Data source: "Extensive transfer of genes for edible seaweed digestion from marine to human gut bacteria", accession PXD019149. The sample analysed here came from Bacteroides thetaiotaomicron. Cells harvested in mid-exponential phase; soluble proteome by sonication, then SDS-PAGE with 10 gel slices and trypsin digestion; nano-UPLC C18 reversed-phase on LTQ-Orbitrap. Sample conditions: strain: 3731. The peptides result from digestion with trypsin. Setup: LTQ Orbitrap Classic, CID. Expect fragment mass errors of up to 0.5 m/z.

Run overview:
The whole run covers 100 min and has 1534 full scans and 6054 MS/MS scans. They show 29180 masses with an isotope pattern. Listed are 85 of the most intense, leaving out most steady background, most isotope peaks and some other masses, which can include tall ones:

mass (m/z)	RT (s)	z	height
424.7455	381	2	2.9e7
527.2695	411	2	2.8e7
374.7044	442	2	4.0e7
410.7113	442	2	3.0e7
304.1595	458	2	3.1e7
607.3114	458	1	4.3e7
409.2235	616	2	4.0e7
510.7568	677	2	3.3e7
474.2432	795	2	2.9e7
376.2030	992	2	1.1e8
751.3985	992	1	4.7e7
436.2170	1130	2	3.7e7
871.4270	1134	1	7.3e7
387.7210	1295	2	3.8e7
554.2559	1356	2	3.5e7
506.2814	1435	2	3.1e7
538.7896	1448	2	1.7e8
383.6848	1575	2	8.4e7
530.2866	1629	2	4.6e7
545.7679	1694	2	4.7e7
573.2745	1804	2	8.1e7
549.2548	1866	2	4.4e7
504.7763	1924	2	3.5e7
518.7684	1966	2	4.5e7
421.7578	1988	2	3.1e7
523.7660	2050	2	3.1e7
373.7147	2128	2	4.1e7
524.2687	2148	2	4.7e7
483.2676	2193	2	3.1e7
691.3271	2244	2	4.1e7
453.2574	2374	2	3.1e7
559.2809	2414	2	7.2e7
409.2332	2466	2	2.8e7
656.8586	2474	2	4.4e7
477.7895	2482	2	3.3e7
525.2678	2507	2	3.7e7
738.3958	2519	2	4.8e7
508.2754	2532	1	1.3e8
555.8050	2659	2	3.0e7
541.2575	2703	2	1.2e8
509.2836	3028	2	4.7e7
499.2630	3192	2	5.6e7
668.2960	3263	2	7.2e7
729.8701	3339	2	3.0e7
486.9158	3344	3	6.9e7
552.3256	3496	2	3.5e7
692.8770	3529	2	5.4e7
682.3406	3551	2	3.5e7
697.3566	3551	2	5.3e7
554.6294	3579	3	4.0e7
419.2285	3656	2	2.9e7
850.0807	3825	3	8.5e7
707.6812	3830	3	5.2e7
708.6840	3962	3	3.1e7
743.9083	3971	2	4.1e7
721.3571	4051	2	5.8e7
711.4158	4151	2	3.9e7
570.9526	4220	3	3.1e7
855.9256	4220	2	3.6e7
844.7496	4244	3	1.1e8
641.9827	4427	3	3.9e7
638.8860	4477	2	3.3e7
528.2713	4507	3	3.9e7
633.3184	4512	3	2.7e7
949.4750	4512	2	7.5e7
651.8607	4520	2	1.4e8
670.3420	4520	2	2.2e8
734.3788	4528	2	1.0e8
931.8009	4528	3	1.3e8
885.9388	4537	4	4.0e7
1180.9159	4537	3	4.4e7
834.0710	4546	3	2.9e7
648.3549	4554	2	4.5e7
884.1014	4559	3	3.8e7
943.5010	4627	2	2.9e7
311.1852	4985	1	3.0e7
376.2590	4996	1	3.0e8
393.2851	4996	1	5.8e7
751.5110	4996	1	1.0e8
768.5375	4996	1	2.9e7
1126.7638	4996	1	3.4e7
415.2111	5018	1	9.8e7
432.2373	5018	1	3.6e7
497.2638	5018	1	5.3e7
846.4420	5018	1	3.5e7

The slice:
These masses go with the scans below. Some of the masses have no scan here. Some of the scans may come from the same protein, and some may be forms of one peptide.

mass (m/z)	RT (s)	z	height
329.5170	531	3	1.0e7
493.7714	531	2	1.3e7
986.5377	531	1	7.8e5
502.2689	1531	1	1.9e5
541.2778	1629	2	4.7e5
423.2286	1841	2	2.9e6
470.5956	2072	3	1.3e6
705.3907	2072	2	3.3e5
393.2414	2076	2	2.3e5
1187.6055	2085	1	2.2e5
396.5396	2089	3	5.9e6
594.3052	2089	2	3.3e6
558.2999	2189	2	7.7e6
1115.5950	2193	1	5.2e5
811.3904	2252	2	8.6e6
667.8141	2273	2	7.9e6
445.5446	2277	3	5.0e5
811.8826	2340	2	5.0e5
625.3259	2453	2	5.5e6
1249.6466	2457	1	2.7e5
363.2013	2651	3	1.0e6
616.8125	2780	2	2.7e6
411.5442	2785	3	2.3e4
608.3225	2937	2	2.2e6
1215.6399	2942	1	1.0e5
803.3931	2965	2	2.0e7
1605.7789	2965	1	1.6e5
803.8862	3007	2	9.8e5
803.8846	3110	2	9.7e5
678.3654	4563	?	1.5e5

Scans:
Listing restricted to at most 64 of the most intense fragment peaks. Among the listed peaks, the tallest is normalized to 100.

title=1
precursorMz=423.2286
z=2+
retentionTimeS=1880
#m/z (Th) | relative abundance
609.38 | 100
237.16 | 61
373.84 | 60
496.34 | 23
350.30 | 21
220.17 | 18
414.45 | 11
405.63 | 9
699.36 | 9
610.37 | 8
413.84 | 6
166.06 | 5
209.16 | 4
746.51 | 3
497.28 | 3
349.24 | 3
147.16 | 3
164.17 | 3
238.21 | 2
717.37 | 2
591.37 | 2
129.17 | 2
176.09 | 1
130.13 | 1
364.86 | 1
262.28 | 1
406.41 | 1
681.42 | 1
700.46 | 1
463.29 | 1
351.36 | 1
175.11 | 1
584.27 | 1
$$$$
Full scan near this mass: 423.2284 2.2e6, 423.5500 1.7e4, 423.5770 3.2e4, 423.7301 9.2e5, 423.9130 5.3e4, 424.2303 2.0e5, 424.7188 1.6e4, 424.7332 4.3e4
Candidates, best first:
1. VHIFSDK, 99%
Fragment assignments: y1 (147.16) | y3 (349.24) | y4 (496.34) | y5 (609.38) | y6 (746.51) | y6^2 (373.84) | b2 (237.16) | b3 (350.30) | b6 (699.36) | b2-NH3 (220.17) | b6-H2O (681.42) | a2 (209.16) | precursor-H2O^2 (414.45) | b3 13C (351.36) | y5 13C (610.37) | b6 13C (700.46)

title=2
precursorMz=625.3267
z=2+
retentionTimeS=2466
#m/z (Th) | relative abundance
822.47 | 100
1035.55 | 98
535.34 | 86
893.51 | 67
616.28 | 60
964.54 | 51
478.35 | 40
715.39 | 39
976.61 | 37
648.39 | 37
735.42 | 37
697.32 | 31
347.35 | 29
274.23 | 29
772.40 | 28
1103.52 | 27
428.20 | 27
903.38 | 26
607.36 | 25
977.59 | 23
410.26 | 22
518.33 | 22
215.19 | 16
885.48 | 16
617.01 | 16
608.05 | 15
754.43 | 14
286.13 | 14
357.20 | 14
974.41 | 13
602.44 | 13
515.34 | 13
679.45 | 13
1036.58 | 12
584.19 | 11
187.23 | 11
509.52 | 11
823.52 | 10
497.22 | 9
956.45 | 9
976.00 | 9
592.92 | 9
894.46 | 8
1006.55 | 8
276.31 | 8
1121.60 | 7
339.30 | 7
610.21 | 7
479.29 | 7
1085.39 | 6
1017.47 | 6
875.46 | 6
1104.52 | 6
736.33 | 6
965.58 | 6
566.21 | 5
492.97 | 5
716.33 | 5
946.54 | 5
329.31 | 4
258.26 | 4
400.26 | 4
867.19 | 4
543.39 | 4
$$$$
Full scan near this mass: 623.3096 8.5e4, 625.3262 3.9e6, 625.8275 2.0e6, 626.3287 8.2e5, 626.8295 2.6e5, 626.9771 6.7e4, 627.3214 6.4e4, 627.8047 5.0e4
Candidates, best first:
1. TLAAASSLGMAEK, 99%
Fragment assignments: y2 (276.31) | y3 (347.35) | y4 (478.35) | y5 (535.34) | y6 (648.39) | y7 (735.42) | y8 (822.47) | y9 (893.51) | y10 (964.54) | y11 (1035.55) | b2 (215.19) | b3 (286.13) | b4 (357.20) | b5 (428.20) | b6 (515.34) | b7 (602.44) | b8 (715.39) | b9 (772.40) | b10 (903.38) | b11 (974.41) | b12 (1103.52) | y9-H2O (875.46) | y11-H2O (1017.47) | b4-H2O (339.30) | b5-H2O (410.26) | b6-H2O (497.22) | b9-H2O (754.43) | b10-H2O (885.48) | b11-H2O (956.45) | a2 (187.23) | a5 (400.26) | y11^2 or y5-NH3 (518.33) | precursor-H2O^2 (616.28) | y4 13C (479.29) | b8 13C (716.33) | y7 13C (736.33) | y8 13C (823.52) | y9 13C (894.46) | y10 13C (965.58) | y11 13C (1036.58) | b12 13C (1104.52)

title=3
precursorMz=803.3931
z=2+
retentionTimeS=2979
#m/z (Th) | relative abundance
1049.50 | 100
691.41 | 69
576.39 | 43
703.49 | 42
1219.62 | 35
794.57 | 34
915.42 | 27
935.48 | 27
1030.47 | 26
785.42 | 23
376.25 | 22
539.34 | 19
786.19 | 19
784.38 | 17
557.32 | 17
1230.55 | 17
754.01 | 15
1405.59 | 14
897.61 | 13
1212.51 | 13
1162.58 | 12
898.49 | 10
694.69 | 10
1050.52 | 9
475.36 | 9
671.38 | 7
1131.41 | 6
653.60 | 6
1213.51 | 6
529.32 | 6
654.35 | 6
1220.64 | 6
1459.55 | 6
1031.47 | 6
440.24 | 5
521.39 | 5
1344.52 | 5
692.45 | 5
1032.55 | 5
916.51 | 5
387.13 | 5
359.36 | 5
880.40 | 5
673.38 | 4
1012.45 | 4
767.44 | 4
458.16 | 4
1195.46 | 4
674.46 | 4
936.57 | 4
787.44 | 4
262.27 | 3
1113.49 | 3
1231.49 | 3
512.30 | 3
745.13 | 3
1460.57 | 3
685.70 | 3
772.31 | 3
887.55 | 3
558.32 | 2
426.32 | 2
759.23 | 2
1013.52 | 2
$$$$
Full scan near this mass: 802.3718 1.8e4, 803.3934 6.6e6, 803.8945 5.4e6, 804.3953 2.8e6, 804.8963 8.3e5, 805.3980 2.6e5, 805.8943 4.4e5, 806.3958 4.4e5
Candidates, best first:
1. VTGEGINMIDTVNDK, 99%
Fragment assignments: y2 (262.27) | y3 (376.25) | y4 (475.36) | y5 (576.39) | y6 (691.41) | y8 (935.48) | y9 (1049.50) | y10 (1162.58) | y11 (1219.62) | y13 (1405.59) | y13^2 (703.49) | y14^2 (754.01) | b4 (387.13) | b6 (557.32) | b7 (671.38) | b9 (915.42) | b10 (1030.47) | b11 (1131.41) | b12 (1230.55) | b13 (1344.52) | b14 (1459.55) | y4-NH3 (458.16) | y6-H2O (673.38) | b5-H2O (426.32) | b6-H2O (539.34) | b8-H2O (784.38) | b8-NH3 (785.42) | b9-H2O (897.61) | b10-H2O (1012.45) | b11-H2O (1113.49) | b12-H2O (1212.51) | a6 (529.32) | a9 (887.55) | precursor-H2O^2 (794.57) | y6 13C (692.45) | b9 13C (916.51) | y8 13C (936.57) | y9 13C (1050.52) | y11 13C (1220.64) | b12 13C (1231.49) | b14 13C (1460.57)

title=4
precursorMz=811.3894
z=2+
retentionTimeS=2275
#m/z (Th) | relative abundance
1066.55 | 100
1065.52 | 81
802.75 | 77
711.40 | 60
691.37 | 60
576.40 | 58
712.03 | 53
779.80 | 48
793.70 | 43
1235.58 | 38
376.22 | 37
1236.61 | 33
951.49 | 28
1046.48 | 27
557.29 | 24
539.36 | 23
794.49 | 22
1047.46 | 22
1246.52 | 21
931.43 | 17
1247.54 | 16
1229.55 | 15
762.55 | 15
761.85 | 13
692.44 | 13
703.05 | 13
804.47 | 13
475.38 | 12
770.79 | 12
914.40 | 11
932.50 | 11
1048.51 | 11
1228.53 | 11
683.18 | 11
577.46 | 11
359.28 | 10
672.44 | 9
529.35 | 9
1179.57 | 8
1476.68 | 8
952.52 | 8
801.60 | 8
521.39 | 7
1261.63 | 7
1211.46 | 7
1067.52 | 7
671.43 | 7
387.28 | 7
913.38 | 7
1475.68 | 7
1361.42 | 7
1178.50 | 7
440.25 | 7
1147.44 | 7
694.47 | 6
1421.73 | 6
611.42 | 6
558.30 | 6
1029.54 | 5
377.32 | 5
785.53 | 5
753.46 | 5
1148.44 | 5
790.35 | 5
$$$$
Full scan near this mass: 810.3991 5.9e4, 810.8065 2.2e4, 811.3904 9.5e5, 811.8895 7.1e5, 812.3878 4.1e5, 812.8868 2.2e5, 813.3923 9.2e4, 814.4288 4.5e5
Relative to scan 3, this peptide measures about 15.99 Da heavier. Shared peaks include that scan's b4, b6, b7, y3, y4, y5 and y6. Moved by the same mass: that scan's b9 to 931.43, b10 to 1046.48, b11 to 1147.44, b12 to 1246.52, b14 to 1475.68.
Candidates, best first:
1. VTGEGINM(ox)IDTVNDK, 99%
Fragment assignments: y3 (376.22) | y4 (475.38) | y5 (576.40) | y6 (691.37) | y7 (804.47) | y8 (951.49) | y9 (1065.52) | y10 (1178.50) | y11 (1235.58) | y12^2 (683.18) | y13 (1421.73) | y13^2 (711.40) | y14^2 (761.85) | b4 (387.28) | b6 (557.29) | b7 (671.43) | b9 (931.43) | b10 (1046.48) | b11 (1147.44) | b12 (1246.52) | b14 (1475.68) | b6-H2O (539.36) | b9-H2O (913.38) | b9-NH3 (914.40) | b10-NH3 (1029.54) | b12-H2O (1228.53) | b12-NH3 (1229.55) | a4 (359.28) | a6 (529.35) | a8 (790.35) | precursor-H2O^2 (802.75) | y3 13C (377.32) | y5 13C (577.46) | y6 13C (692.44) | b9 13C (932.50) | y8 13C (952.52) | b11 13C (1148.44) | y11 13C (1236.61) | b12 13C (1247.54)

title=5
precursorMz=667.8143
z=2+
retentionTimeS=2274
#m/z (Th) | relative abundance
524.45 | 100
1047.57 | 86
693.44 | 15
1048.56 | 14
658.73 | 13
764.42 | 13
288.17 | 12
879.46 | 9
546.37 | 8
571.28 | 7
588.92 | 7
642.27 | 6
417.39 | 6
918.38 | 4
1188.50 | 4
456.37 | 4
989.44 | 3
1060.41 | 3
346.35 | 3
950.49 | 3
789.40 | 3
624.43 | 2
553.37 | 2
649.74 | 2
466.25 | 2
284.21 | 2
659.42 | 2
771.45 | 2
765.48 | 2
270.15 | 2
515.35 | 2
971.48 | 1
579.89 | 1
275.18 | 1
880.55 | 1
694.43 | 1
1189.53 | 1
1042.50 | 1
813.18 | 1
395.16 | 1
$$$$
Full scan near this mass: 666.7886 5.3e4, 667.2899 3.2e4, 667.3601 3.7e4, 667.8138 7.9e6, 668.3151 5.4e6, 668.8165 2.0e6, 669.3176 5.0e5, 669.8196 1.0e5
Candidates, best first:
1. TGEPADAFEAAQK, 99%
Fragment assignments: y2 (275.18) | y3 (346.35) | y4 (417.39) | y5 (546.37) | y6 (693.44) | y7 (764.42) | y8 (879.46) | y9 (950.49) | y10 (1047.57) | y10^2 (524.45) | y11^2 (588.92) | b3 (288.17) | b5 (456.37) | b6 (571.28) | b7 (642.27) | b8 (789.40) | b9 (918.38) | b10 (989.44) | b11 (1060.41) | b12 (1188.50) | b3-H2O (270.15) | b6-H2O (553.37) | b7-H2O (624.43) | b10-H2O (971.48) | b11-H2O (1042.50) | precursor-H2O^2 (658.73) | y6 13C (694.43) | y7 13C (765.48) | y8 13C (880.55) | y10 13C (1048.56) | b12 13C (1189.53)

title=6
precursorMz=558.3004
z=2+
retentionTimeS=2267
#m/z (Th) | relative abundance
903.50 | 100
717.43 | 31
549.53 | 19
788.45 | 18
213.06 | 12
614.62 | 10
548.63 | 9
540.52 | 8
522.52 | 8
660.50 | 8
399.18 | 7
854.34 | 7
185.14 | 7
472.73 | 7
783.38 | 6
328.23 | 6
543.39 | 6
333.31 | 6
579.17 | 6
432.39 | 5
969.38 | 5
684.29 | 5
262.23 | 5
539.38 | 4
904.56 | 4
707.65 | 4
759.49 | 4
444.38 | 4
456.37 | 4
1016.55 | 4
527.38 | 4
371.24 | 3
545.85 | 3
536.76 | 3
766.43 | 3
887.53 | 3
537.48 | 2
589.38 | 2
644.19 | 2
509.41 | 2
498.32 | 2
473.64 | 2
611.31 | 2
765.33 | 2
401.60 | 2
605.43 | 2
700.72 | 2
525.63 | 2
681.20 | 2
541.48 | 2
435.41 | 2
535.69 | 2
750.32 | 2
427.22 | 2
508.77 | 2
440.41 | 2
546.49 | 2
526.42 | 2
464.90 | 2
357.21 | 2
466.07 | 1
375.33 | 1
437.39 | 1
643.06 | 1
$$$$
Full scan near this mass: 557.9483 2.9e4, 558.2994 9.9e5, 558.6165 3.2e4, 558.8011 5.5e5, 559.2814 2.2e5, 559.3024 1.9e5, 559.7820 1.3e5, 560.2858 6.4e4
Candidates, best first:
1. VLDAGVEVADK, 99%
Fragment assignments: y2 (262.23) | y3 (333.31) | y4 (432.39) | y6 (660.50) | y7 (717.43) | y8 (788.45) | y9 (903.50) | y10 (1016.55) | b2 (213.06) | b3 (328.23) | b4 (399.18) | b5 (456.37) | b7 (684.29) | b8 (783.38) | b9 (854.34) | b10 (969.38) | y5-H2O (543.39) | b6-H2O (537.48) | b8-H2O (765.33) | a2 (185.14) | a4 (371.24) | a6 (527.38) | precursor-H2O^2 (549.53) | y9 13C (904.56)

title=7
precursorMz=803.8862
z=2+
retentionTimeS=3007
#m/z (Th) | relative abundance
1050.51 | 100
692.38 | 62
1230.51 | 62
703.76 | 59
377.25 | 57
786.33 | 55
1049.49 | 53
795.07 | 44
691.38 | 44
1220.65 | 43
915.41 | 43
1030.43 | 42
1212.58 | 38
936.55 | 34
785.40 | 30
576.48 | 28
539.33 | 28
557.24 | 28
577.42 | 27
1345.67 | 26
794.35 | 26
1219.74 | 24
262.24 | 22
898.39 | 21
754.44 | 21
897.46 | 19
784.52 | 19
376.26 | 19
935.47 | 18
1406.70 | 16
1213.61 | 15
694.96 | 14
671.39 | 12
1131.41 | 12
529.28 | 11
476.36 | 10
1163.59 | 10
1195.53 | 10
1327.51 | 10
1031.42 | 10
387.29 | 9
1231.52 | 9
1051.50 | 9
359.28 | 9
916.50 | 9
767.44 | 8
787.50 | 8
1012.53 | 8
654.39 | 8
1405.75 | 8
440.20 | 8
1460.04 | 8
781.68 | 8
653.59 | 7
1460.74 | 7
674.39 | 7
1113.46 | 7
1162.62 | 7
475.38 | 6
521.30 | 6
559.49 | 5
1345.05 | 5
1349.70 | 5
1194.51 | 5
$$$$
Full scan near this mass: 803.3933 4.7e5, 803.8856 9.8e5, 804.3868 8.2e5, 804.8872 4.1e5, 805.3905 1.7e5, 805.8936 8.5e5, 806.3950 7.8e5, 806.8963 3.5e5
Compared with scan 3, this peptide measures about 0.99 Da heavier. The peaks in common include that scan's b7, b9, b10, b11, b12, y2, y13^2 and y14^2.
Candidates, best first:
1. VTGEGINMIDTVN(deam)DK, 98%
Fragment assignments: y2 (262.24) | y3 (377.25) | y4 (476.36) | y6 (692.38) | y8 (936.55) | y9 (1050.51) | y10 (1163.59) | y11 (1220.65) | y12 (1349.70) | y13 (1406.70) | y13^2 (703.76) | y14^2 (754.44) | b4 (387.29) | b6 (557.24) | b7 (671.39) | b9 (915.41) | b10 (1030.43) | b11 (1131.41) | b12 (1230.51) | b13 (1345.67) | b14 (1460.74) | y5-H2O (559.49) | y6-H2O (674.39) | y13-H2O^2 (694.96) | b6-H2O (539.33) | b7-H2O (653.59) | b7-NH3 (654.39) | b8-H2O (784.52) | b8-NH3 (785.40) | b9-H2O (897.46) | b9-NH3 (898.39) | b10-H2O (1012.53) | b11-H2O (1113.46) | b12-H2O (1212.58) | a6 (529.28) | a4 or y3-H2O (359.28) | precursor-H2O^2 (795.07) | b9 13C (916.50) | b10 13C (1031.42) | y9 13C (1051.50) | b12 13C (1231.52)

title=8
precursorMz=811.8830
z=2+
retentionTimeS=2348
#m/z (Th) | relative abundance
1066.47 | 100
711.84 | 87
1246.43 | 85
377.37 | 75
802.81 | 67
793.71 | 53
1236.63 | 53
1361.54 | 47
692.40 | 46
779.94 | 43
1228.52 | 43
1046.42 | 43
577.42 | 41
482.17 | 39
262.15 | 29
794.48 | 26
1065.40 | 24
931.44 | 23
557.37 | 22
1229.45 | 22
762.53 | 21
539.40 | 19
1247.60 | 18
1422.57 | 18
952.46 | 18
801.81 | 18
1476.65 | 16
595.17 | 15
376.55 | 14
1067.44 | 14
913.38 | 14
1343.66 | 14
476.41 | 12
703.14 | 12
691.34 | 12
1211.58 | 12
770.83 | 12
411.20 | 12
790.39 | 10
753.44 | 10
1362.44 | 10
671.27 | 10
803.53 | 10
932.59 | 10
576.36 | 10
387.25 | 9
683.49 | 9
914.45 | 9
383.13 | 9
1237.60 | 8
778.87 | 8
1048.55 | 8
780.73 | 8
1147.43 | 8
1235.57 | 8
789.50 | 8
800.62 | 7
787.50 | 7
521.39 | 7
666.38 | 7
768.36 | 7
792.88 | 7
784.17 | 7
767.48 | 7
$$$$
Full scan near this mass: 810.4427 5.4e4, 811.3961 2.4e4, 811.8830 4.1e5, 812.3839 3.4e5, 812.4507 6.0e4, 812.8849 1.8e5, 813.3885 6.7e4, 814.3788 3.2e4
Compared with scan 4, this peptide measures about 0.99 Da heavier. The peaks in common include that scan's b6, b7, b9, b10, b11, b12, y12^2 and y13^2.
Candidates, best first:
1. VTGEGINM(ox)IDTVN(deam)DK, 98%
Fragment assignments: y2 (262.15) | y3 (377.37) | y4 (476.41) | y5 (577.42) | y6 (692.40) | y8 (952.46) | y9 (1066.47) | y11 (1236.63) | y12^2 (683.49) | y13 (1422.57) | y13^2 (711.84) | y14^2 (762.53) | b4 (387.25) | b6 (557.37) | b7 (671.27) | b9 (931.44) | b10 (1046.42) | b11 (1147.43) | b12 (1246.43) | b13 (1361.54) | b14 (1476.65) | y7-H2O (787.50) | y9-H2O (1048.55) | b6-H2O (539.40) | b9-H2O (913.38) | b12-H2O (1228.52) | b13-H2O (1343.66) | a8 (790.39) | precursor-H2O^2 (802.81) | b9 13C (932.59) | y9 13C (1067.44) | b12-H2O 13C (1229.45) | y11 13C (1237.60) | b12 13C (1247.60) | b13 13C (1362.44)

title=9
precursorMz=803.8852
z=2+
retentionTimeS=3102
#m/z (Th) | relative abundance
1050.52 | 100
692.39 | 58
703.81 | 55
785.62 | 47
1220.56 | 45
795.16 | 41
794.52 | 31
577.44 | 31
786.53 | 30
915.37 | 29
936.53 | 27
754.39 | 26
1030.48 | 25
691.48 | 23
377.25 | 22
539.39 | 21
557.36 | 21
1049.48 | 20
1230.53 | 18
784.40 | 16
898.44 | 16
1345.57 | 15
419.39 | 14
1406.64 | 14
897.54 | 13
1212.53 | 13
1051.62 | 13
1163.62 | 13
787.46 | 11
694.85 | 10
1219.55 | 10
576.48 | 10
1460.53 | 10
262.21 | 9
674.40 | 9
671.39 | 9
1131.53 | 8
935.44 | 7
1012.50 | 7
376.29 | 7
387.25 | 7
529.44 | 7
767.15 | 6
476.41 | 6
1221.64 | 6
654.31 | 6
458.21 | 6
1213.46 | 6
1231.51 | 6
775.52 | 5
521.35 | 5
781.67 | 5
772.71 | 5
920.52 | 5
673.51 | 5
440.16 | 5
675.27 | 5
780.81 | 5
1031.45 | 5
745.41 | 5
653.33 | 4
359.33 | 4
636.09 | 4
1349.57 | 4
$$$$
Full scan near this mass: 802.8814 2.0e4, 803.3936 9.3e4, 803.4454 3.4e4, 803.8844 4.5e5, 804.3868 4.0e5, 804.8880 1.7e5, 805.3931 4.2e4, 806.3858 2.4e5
Same precursor as scan 7, but 2 min later. The peaks in common include that scan's y8, y9, y10, y11, y12, y13, y13^2 and y14^2.
Candidates, best first:
1. VTGEGINMIDTVN(deam)DK, 98%
Fragment assignments: y2 (262.21) | y3 (377.25) | y4 (476.41) | y5 (577.44) | y6 (692.39) | y8 (936.53) | y9 (1050.52) | y10 (1163.62) | y11 (1220.56) | y12 (1349.57) | y13 (1406.64) | y13^2 (703.81) | y14^2 (754.39) | b4 (387.25) | b6 (557.36) | b7 (671.39) | b9 (915.37) | b10 (1030.48) | b11 (1131.53) | b12 (1230.53) | b13 (1345.57) | b14 (1460.53) | y4-H2O (458.21) | y6-H2O (674.40) | y13-H2O^2 (694.85) | y14-H2O^2 (745.41) | b6-H2O (539.39) | b7-H2O (653.33) | b7-NH3 (654.31) | b8-H2O (784.40) | b9-H2O (897.54) | b9-NH3 (898.44) | b10-H2O (1012.50) | b12-H2O (1212.53) | a6 (529.44) | precursor-H2O^2 (795.16) | b10 13C (1031.45) | y9 13C (1051.62) | y11 13C (1221.64) | b12 13C (1231.51)

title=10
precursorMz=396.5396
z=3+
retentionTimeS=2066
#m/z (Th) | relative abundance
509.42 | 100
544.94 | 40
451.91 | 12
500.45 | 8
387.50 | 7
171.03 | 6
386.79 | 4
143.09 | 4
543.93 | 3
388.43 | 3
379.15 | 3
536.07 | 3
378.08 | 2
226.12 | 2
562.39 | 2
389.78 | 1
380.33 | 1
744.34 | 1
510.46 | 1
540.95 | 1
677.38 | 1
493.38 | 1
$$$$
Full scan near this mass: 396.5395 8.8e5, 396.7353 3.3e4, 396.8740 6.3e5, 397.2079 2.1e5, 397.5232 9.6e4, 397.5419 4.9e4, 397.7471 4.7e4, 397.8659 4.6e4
Candidates, best first:
1. VADGTFHIAEK, 90%
Fragment assignments: y8^2 (451.91) | y9^2 (509.42) | y10^2 (544.94) | b2 (171.03) | y9-H2O^2 (500.45) | a2 (143.09)

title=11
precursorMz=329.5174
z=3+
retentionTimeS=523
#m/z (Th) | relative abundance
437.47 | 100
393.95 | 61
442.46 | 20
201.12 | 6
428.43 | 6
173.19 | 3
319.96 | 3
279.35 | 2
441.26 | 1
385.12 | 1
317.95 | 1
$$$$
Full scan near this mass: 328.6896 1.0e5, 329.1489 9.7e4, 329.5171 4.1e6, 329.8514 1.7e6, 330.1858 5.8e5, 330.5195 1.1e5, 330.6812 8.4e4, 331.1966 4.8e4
Candidates, best first:
1. ISGTAERPR, 99%
Fragment assignments: y4^2 (279.35) | y7^2 (393.95) | y8^2 (437.47) | b2 (201.12) | a2 (173.19)

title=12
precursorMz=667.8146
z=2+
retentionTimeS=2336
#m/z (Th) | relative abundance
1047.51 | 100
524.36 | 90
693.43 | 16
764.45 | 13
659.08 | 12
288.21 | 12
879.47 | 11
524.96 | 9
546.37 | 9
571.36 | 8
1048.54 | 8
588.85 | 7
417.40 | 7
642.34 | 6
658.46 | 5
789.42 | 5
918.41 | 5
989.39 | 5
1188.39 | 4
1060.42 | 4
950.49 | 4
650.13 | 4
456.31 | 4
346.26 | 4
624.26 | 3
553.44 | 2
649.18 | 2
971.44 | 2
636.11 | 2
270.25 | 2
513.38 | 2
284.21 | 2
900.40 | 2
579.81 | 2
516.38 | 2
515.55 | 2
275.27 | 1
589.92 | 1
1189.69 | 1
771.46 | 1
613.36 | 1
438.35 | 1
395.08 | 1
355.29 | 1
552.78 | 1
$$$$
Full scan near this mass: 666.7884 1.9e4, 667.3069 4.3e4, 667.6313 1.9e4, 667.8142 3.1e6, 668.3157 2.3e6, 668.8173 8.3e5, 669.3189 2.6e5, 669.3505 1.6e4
Same precursor as scan 5. Recurring here: scan 5's y5, y6, y7, y8, y9, y10, y10^2 and y11^2.
Candidates, best first:
1. TGEPADAFEAAQK, 99%
Fragment assignments: y3 (346.26) | y4 (417.40) | y5 (546.37) | y6 (693.43) | y7 (764.45) | y8 (879.47) | y9 (950.49) | y10 (1047.51) | y10^2 (524.36) | y11^2 (588.85) | b3 (288.21) | b5 (456.31) | b6 (571.36) | b7 (642.34) | b8 (789.42) | b9 (918.41) | b10 (989.39) | b11 (1060.42) | b7-H2O (624.26) | b9-H2O (900.40) | b10-H2O (971.44) | precursor-H2O^2 (659.08) | y10 13C (1048.54)

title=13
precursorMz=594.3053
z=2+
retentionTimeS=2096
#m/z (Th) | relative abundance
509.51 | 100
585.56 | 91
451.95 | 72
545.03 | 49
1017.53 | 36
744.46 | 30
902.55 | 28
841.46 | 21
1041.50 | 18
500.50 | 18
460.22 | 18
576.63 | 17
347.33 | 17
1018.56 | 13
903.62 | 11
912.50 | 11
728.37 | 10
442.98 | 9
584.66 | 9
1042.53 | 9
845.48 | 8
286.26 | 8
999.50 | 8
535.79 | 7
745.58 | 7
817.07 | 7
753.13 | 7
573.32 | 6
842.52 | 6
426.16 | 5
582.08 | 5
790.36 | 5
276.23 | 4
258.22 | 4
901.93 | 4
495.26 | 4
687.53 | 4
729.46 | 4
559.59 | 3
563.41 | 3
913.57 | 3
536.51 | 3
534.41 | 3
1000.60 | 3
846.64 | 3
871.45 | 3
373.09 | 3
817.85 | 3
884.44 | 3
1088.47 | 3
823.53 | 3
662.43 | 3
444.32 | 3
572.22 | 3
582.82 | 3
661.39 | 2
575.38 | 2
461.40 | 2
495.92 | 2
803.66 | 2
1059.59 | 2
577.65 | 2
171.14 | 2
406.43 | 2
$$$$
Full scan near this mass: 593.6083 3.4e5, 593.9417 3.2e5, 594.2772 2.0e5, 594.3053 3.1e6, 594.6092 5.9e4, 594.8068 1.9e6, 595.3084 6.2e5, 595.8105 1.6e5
The same neutral mass as scan 10, in a different charge state. Recurring here: scan 10's b2, y8^2, y9^2 and y10^2.
Candidates, best first:
1. VADGTFHIAEK, 99%
Fragment assignments: y2 (276.23) | y3 (347.33) | y4 (460.22) | y6 (744.46) | y7 (845.48) | y8 (902.55) | y8^2 (451.95) | y9 (1017.53) | y9^2 (509.51) | y10^2 (545.03) | b2 (171.14) | b3 (286.26) | b5 (444.32) | b7 (728.37) | b8 (841.46) | b9 (912.50) | b10 (1041.50) | y8-H2O^2 (442.98) | y9-H2O (999.50) | y9-H2O^2 (500.50) | b5-H2O (426.16) | b6-H2O (573.32) | b8-H2O (823.53) | precursor-H2O^2 (585.56) | y4 13C (461.40) | b7 13C (729.46) | y6 13C (745.58) | b8 13C (842.52) | y7 13C (846.64) | y8 13C (903.62) | b9 13C (913.57) | y9 13C (1018.56) | b10 13C (1042.53)

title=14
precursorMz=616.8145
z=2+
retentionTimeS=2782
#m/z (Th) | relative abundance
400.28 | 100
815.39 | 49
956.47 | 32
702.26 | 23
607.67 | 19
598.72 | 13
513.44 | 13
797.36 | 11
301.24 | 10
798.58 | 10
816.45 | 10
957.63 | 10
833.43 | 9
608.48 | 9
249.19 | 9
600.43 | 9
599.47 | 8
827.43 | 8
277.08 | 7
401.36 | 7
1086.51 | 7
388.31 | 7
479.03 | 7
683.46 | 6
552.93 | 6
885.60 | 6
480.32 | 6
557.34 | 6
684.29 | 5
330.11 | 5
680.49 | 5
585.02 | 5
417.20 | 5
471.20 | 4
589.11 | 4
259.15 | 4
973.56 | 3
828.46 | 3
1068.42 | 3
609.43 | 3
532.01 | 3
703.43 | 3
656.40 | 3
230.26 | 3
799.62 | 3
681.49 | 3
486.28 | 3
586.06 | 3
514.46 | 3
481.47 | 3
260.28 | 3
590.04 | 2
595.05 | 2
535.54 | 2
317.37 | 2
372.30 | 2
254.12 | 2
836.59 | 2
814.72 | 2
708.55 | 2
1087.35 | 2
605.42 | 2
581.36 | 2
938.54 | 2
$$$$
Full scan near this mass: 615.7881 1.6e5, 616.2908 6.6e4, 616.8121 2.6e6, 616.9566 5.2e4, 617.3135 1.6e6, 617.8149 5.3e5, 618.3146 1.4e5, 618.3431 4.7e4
Candidates, best first:
1. EM(ox)ASN(deam)GLIPGVK, 95%
Fragment assignments: y4 (400.28) | y5 (513.44) | y7 (683.46) | y9 (885.60) | y10 (956.47) | b2 (277.08) | b8 (833.43) | b11 (1086.51) | y10-H2O (938.54) | b2-H2O (259.15) | b3-H2O (330.11) | b4-H2O (417.20) | b7-H2O (702.26) | b8-H2O (815.39) | a2 (249.19) | precursor-H2O^2 (607.67) | y4 13C (401.36) | y5 13C (514.46) | b8-H2O 13C (816.45) | y10 13C (957.63) | b11 13C (1087.35)

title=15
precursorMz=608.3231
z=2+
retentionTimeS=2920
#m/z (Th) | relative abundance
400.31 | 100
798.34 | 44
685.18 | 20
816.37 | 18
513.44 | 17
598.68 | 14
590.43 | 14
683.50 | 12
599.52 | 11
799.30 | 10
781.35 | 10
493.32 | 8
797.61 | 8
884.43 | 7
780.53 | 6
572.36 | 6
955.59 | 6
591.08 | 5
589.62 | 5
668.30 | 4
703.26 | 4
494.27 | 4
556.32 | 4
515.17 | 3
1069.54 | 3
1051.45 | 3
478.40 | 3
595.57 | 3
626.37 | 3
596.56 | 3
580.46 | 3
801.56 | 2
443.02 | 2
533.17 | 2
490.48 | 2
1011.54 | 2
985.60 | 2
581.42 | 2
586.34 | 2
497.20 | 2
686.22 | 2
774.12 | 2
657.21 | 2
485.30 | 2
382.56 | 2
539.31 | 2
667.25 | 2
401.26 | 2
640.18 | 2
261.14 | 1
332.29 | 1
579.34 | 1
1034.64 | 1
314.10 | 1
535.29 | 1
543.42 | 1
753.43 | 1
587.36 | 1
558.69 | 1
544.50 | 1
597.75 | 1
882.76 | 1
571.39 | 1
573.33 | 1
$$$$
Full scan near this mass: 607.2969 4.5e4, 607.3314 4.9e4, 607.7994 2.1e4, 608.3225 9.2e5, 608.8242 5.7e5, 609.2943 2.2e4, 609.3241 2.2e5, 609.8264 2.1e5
Against scan 14, the neutral mass is about 16.98 Da lighter. Shared peaks include scan 14's y4, y5 and y7. Moved by the same mass: that scan's b8 to 816.37.
Candidates, best first:
1. EMASNGLIPGVK, 99%
Fragment assignments: y4 (400.31) | y5 (513.44) | y6 (626.37) | y7 (683.50) | y8 (797.61) | y9 (884.43) | y9^2 (443.02) | y10 (955.59) | y10^2 (478.40) | b5 (533.17) | b6 (590.43) | b7 (703.26) | b8 (816.37) | y8-NH3 (780.53) | b5-H2O (515.17) | b6-H2O (572.36) | b7-H2O (685.18) | b8-H2O (798.34) | b11-H2O (1051.45) | b8-H2O 13C (799.30)

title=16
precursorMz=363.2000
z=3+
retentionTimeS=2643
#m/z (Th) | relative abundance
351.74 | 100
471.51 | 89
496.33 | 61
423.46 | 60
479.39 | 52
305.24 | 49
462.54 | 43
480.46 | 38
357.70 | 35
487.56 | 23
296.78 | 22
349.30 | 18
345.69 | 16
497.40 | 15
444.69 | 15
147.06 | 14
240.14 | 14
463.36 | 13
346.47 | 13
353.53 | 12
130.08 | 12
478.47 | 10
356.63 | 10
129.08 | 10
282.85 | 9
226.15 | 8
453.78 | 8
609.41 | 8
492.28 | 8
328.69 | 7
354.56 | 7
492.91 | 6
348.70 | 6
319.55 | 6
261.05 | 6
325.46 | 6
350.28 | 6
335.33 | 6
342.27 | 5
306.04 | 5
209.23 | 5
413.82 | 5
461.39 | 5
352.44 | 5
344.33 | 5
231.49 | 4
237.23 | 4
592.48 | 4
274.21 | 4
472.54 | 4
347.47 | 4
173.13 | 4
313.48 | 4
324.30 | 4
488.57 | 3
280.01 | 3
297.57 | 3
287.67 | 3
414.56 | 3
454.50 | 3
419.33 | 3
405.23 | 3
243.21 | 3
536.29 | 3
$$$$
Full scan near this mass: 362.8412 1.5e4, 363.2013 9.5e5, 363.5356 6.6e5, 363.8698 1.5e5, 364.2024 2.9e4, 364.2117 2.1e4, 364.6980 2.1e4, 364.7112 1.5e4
Compared with scan 1, this peptide measures about 242.14 Da heavier. Shared peaks include scan 1's y1, y3, y4 and y5. Shifted by that mass: that scan's b2 to 479.39 (b4 here), b3 to 592.48 (b5 here).
Candidates, best first:
1. NKVHIFSDK, 99%
Fragment assignments: y1 (147.06) | y3 (349.30) | y4 (496.33) | y5 (609.41) | y5^2 (305.24) | y7^2 (423.46) | y7^3 (282.85) | y8^2 (487.56) | b2 (243.21) | b3 (342.27) | b4 (479.39) | b5 (592.48) | b8^2 (471.51) | y1-NH3 (130.08) | b2-NH3 (226.15) | b8-H2O^2 (462.54) | y3 13C (350.28) | y4 13C (497.40)

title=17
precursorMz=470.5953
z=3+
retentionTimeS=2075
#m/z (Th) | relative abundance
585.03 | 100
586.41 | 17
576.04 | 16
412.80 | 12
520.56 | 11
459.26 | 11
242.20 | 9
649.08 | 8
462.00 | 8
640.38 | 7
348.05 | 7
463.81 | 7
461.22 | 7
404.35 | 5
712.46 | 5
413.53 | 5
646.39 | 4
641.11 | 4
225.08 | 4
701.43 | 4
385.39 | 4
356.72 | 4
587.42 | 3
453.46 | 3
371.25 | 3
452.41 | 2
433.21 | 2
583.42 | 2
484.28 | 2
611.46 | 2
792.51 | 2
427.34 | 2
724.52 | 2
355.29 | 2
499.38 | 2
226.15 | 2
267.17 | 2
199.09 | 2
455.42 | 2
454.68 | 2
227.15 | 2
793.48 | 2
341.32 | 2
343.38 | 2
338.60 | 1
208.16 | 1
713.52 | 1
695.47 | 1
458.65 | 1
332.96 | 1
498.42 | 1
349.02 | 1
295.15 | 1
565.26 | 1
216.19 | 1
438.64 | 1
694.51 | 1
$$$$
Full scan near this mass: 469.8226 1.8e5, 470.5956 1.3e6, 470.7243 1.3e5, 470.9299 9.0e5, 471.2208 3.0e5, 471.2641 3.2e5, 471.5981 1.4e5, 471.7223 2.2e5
Candidates, best first:
1. LQELPKN(deam)SNPIR, 95%
Fragment assignments: y3 (385.39) | y5 (586.41) | y6 (701.43) | y8^2 (463.81) | y9^2 (520.56) | y10^2 (585.03) | y11^2 (649.08) | b2 (242.20) | b3 (371.25) | b4 (484.28) | b7^2 (412.80) | y10-H2O^2 (576.04) | y5 13C (587.42)

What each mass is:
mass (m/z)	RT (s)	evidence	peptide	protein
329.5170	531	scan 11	ISGTAERPR	rplR
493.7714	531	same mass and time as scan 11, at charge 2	ISGTAERPR	rplR
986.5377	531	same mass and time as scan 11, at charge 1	ISGTAERPR	rplR
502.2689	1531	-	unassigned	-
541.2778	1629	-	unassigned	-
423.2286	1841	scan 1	VHIFSDK	YtxH domain-containing protein (A0A415LVT3)
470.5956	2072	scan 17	LQELPKN(deam)SNPIR	rpsN
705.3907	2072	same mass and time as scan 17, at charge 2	LQELPKN(deam)SNPIR	rpsN
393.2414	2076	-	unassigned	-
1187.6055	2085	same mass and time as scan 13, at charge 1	VADGTFHIAEK	YtxH domain-containing protein (A0A415LVT3)
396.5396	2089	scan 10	VADGTFHIAEK	YtxH domain-containing protein (A0A415LVT3)
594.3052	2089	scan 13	VADGTFHIAEK	YtxH domain-containing protein (A0A415LVT3)
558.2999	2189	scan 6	VLDAGVEVADK	YtxH domain-containing protein (A0A415LVT3)
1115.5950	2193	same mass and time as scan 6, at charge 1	VLDAGVEVADK	YtxH domain-containing protein (A0A415LVT3)
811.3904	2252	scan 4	VTGEGINM(ox)IDTVNDK	YtxH domain-containing protein (A0A415LVT3)
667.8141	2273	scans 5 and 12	TGEPADAFEAAQK	rpsN
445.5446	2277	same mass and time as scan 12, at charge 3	TGEPADAFEAAQK	rpsN
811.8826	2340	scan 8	VTGEGINM(ox)IDTVN(deam)DK	YtxH domain-containing protein (A0A415LVT3)
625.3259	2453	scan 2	TLAAASSLGMAEK	rplR
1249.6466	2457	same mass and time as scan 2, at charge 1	TLAAASSLGMAEK	rplR
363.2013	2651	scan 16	NKVHIFSDK	YtxH domain-containing protein (A0A415LVT3)
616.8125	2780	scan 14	EM(ox)ASN(deam)GLIPGVK	rpsN
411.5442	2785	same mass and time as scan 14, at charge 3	EM(ox)ASN(deam)GLIPGVK	rpsN
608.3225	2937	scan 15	EMASNGLIPGVK	rpsN
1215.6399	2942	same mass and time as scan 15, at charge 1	EMASNGLIPGVK	rpsN
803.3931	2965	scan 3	VTGEGINMIDTVNDK	YtxH domain-containing protein (A0A415LVT3)
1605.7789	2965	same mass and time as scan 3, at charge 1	VTGEGINMIDTVNDK	YtxH domain-containing protein (A0A415LVT3)
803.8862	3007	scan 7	VTGEGINMIDTVN(deam)DK	YtxH domain-containing protein (A0A415LVT3)
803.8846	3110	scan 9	VTGEGINMIDTVN(deam)DK	YtxH domain-containing protein (A0A415LVT3)
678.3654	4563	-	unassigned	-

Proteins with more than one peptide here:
- Scans 1, 3, 4, 6, 7, 8, 9, 10, 13 and 16: 5 peptides of YtxH domain-containing protein (DW011_20735, A0A415LVT3). These scans cover residues 45-81 and 87-95 of its 98 residues.
- Scans 2 and 11: 2 peptides of Large ribosomal subunit protein uL18 (rplR, Q8A492). These scans cover residues 19-27 and 49-61 of its 114 residues.
- Scans 5, 12, 14, 15 and 17: 3 peptides of Small ribosomal subunit protein uS14 (rpsN, Q8A489). These scans cover residues 33-57 and 84-95 of its 99 residues.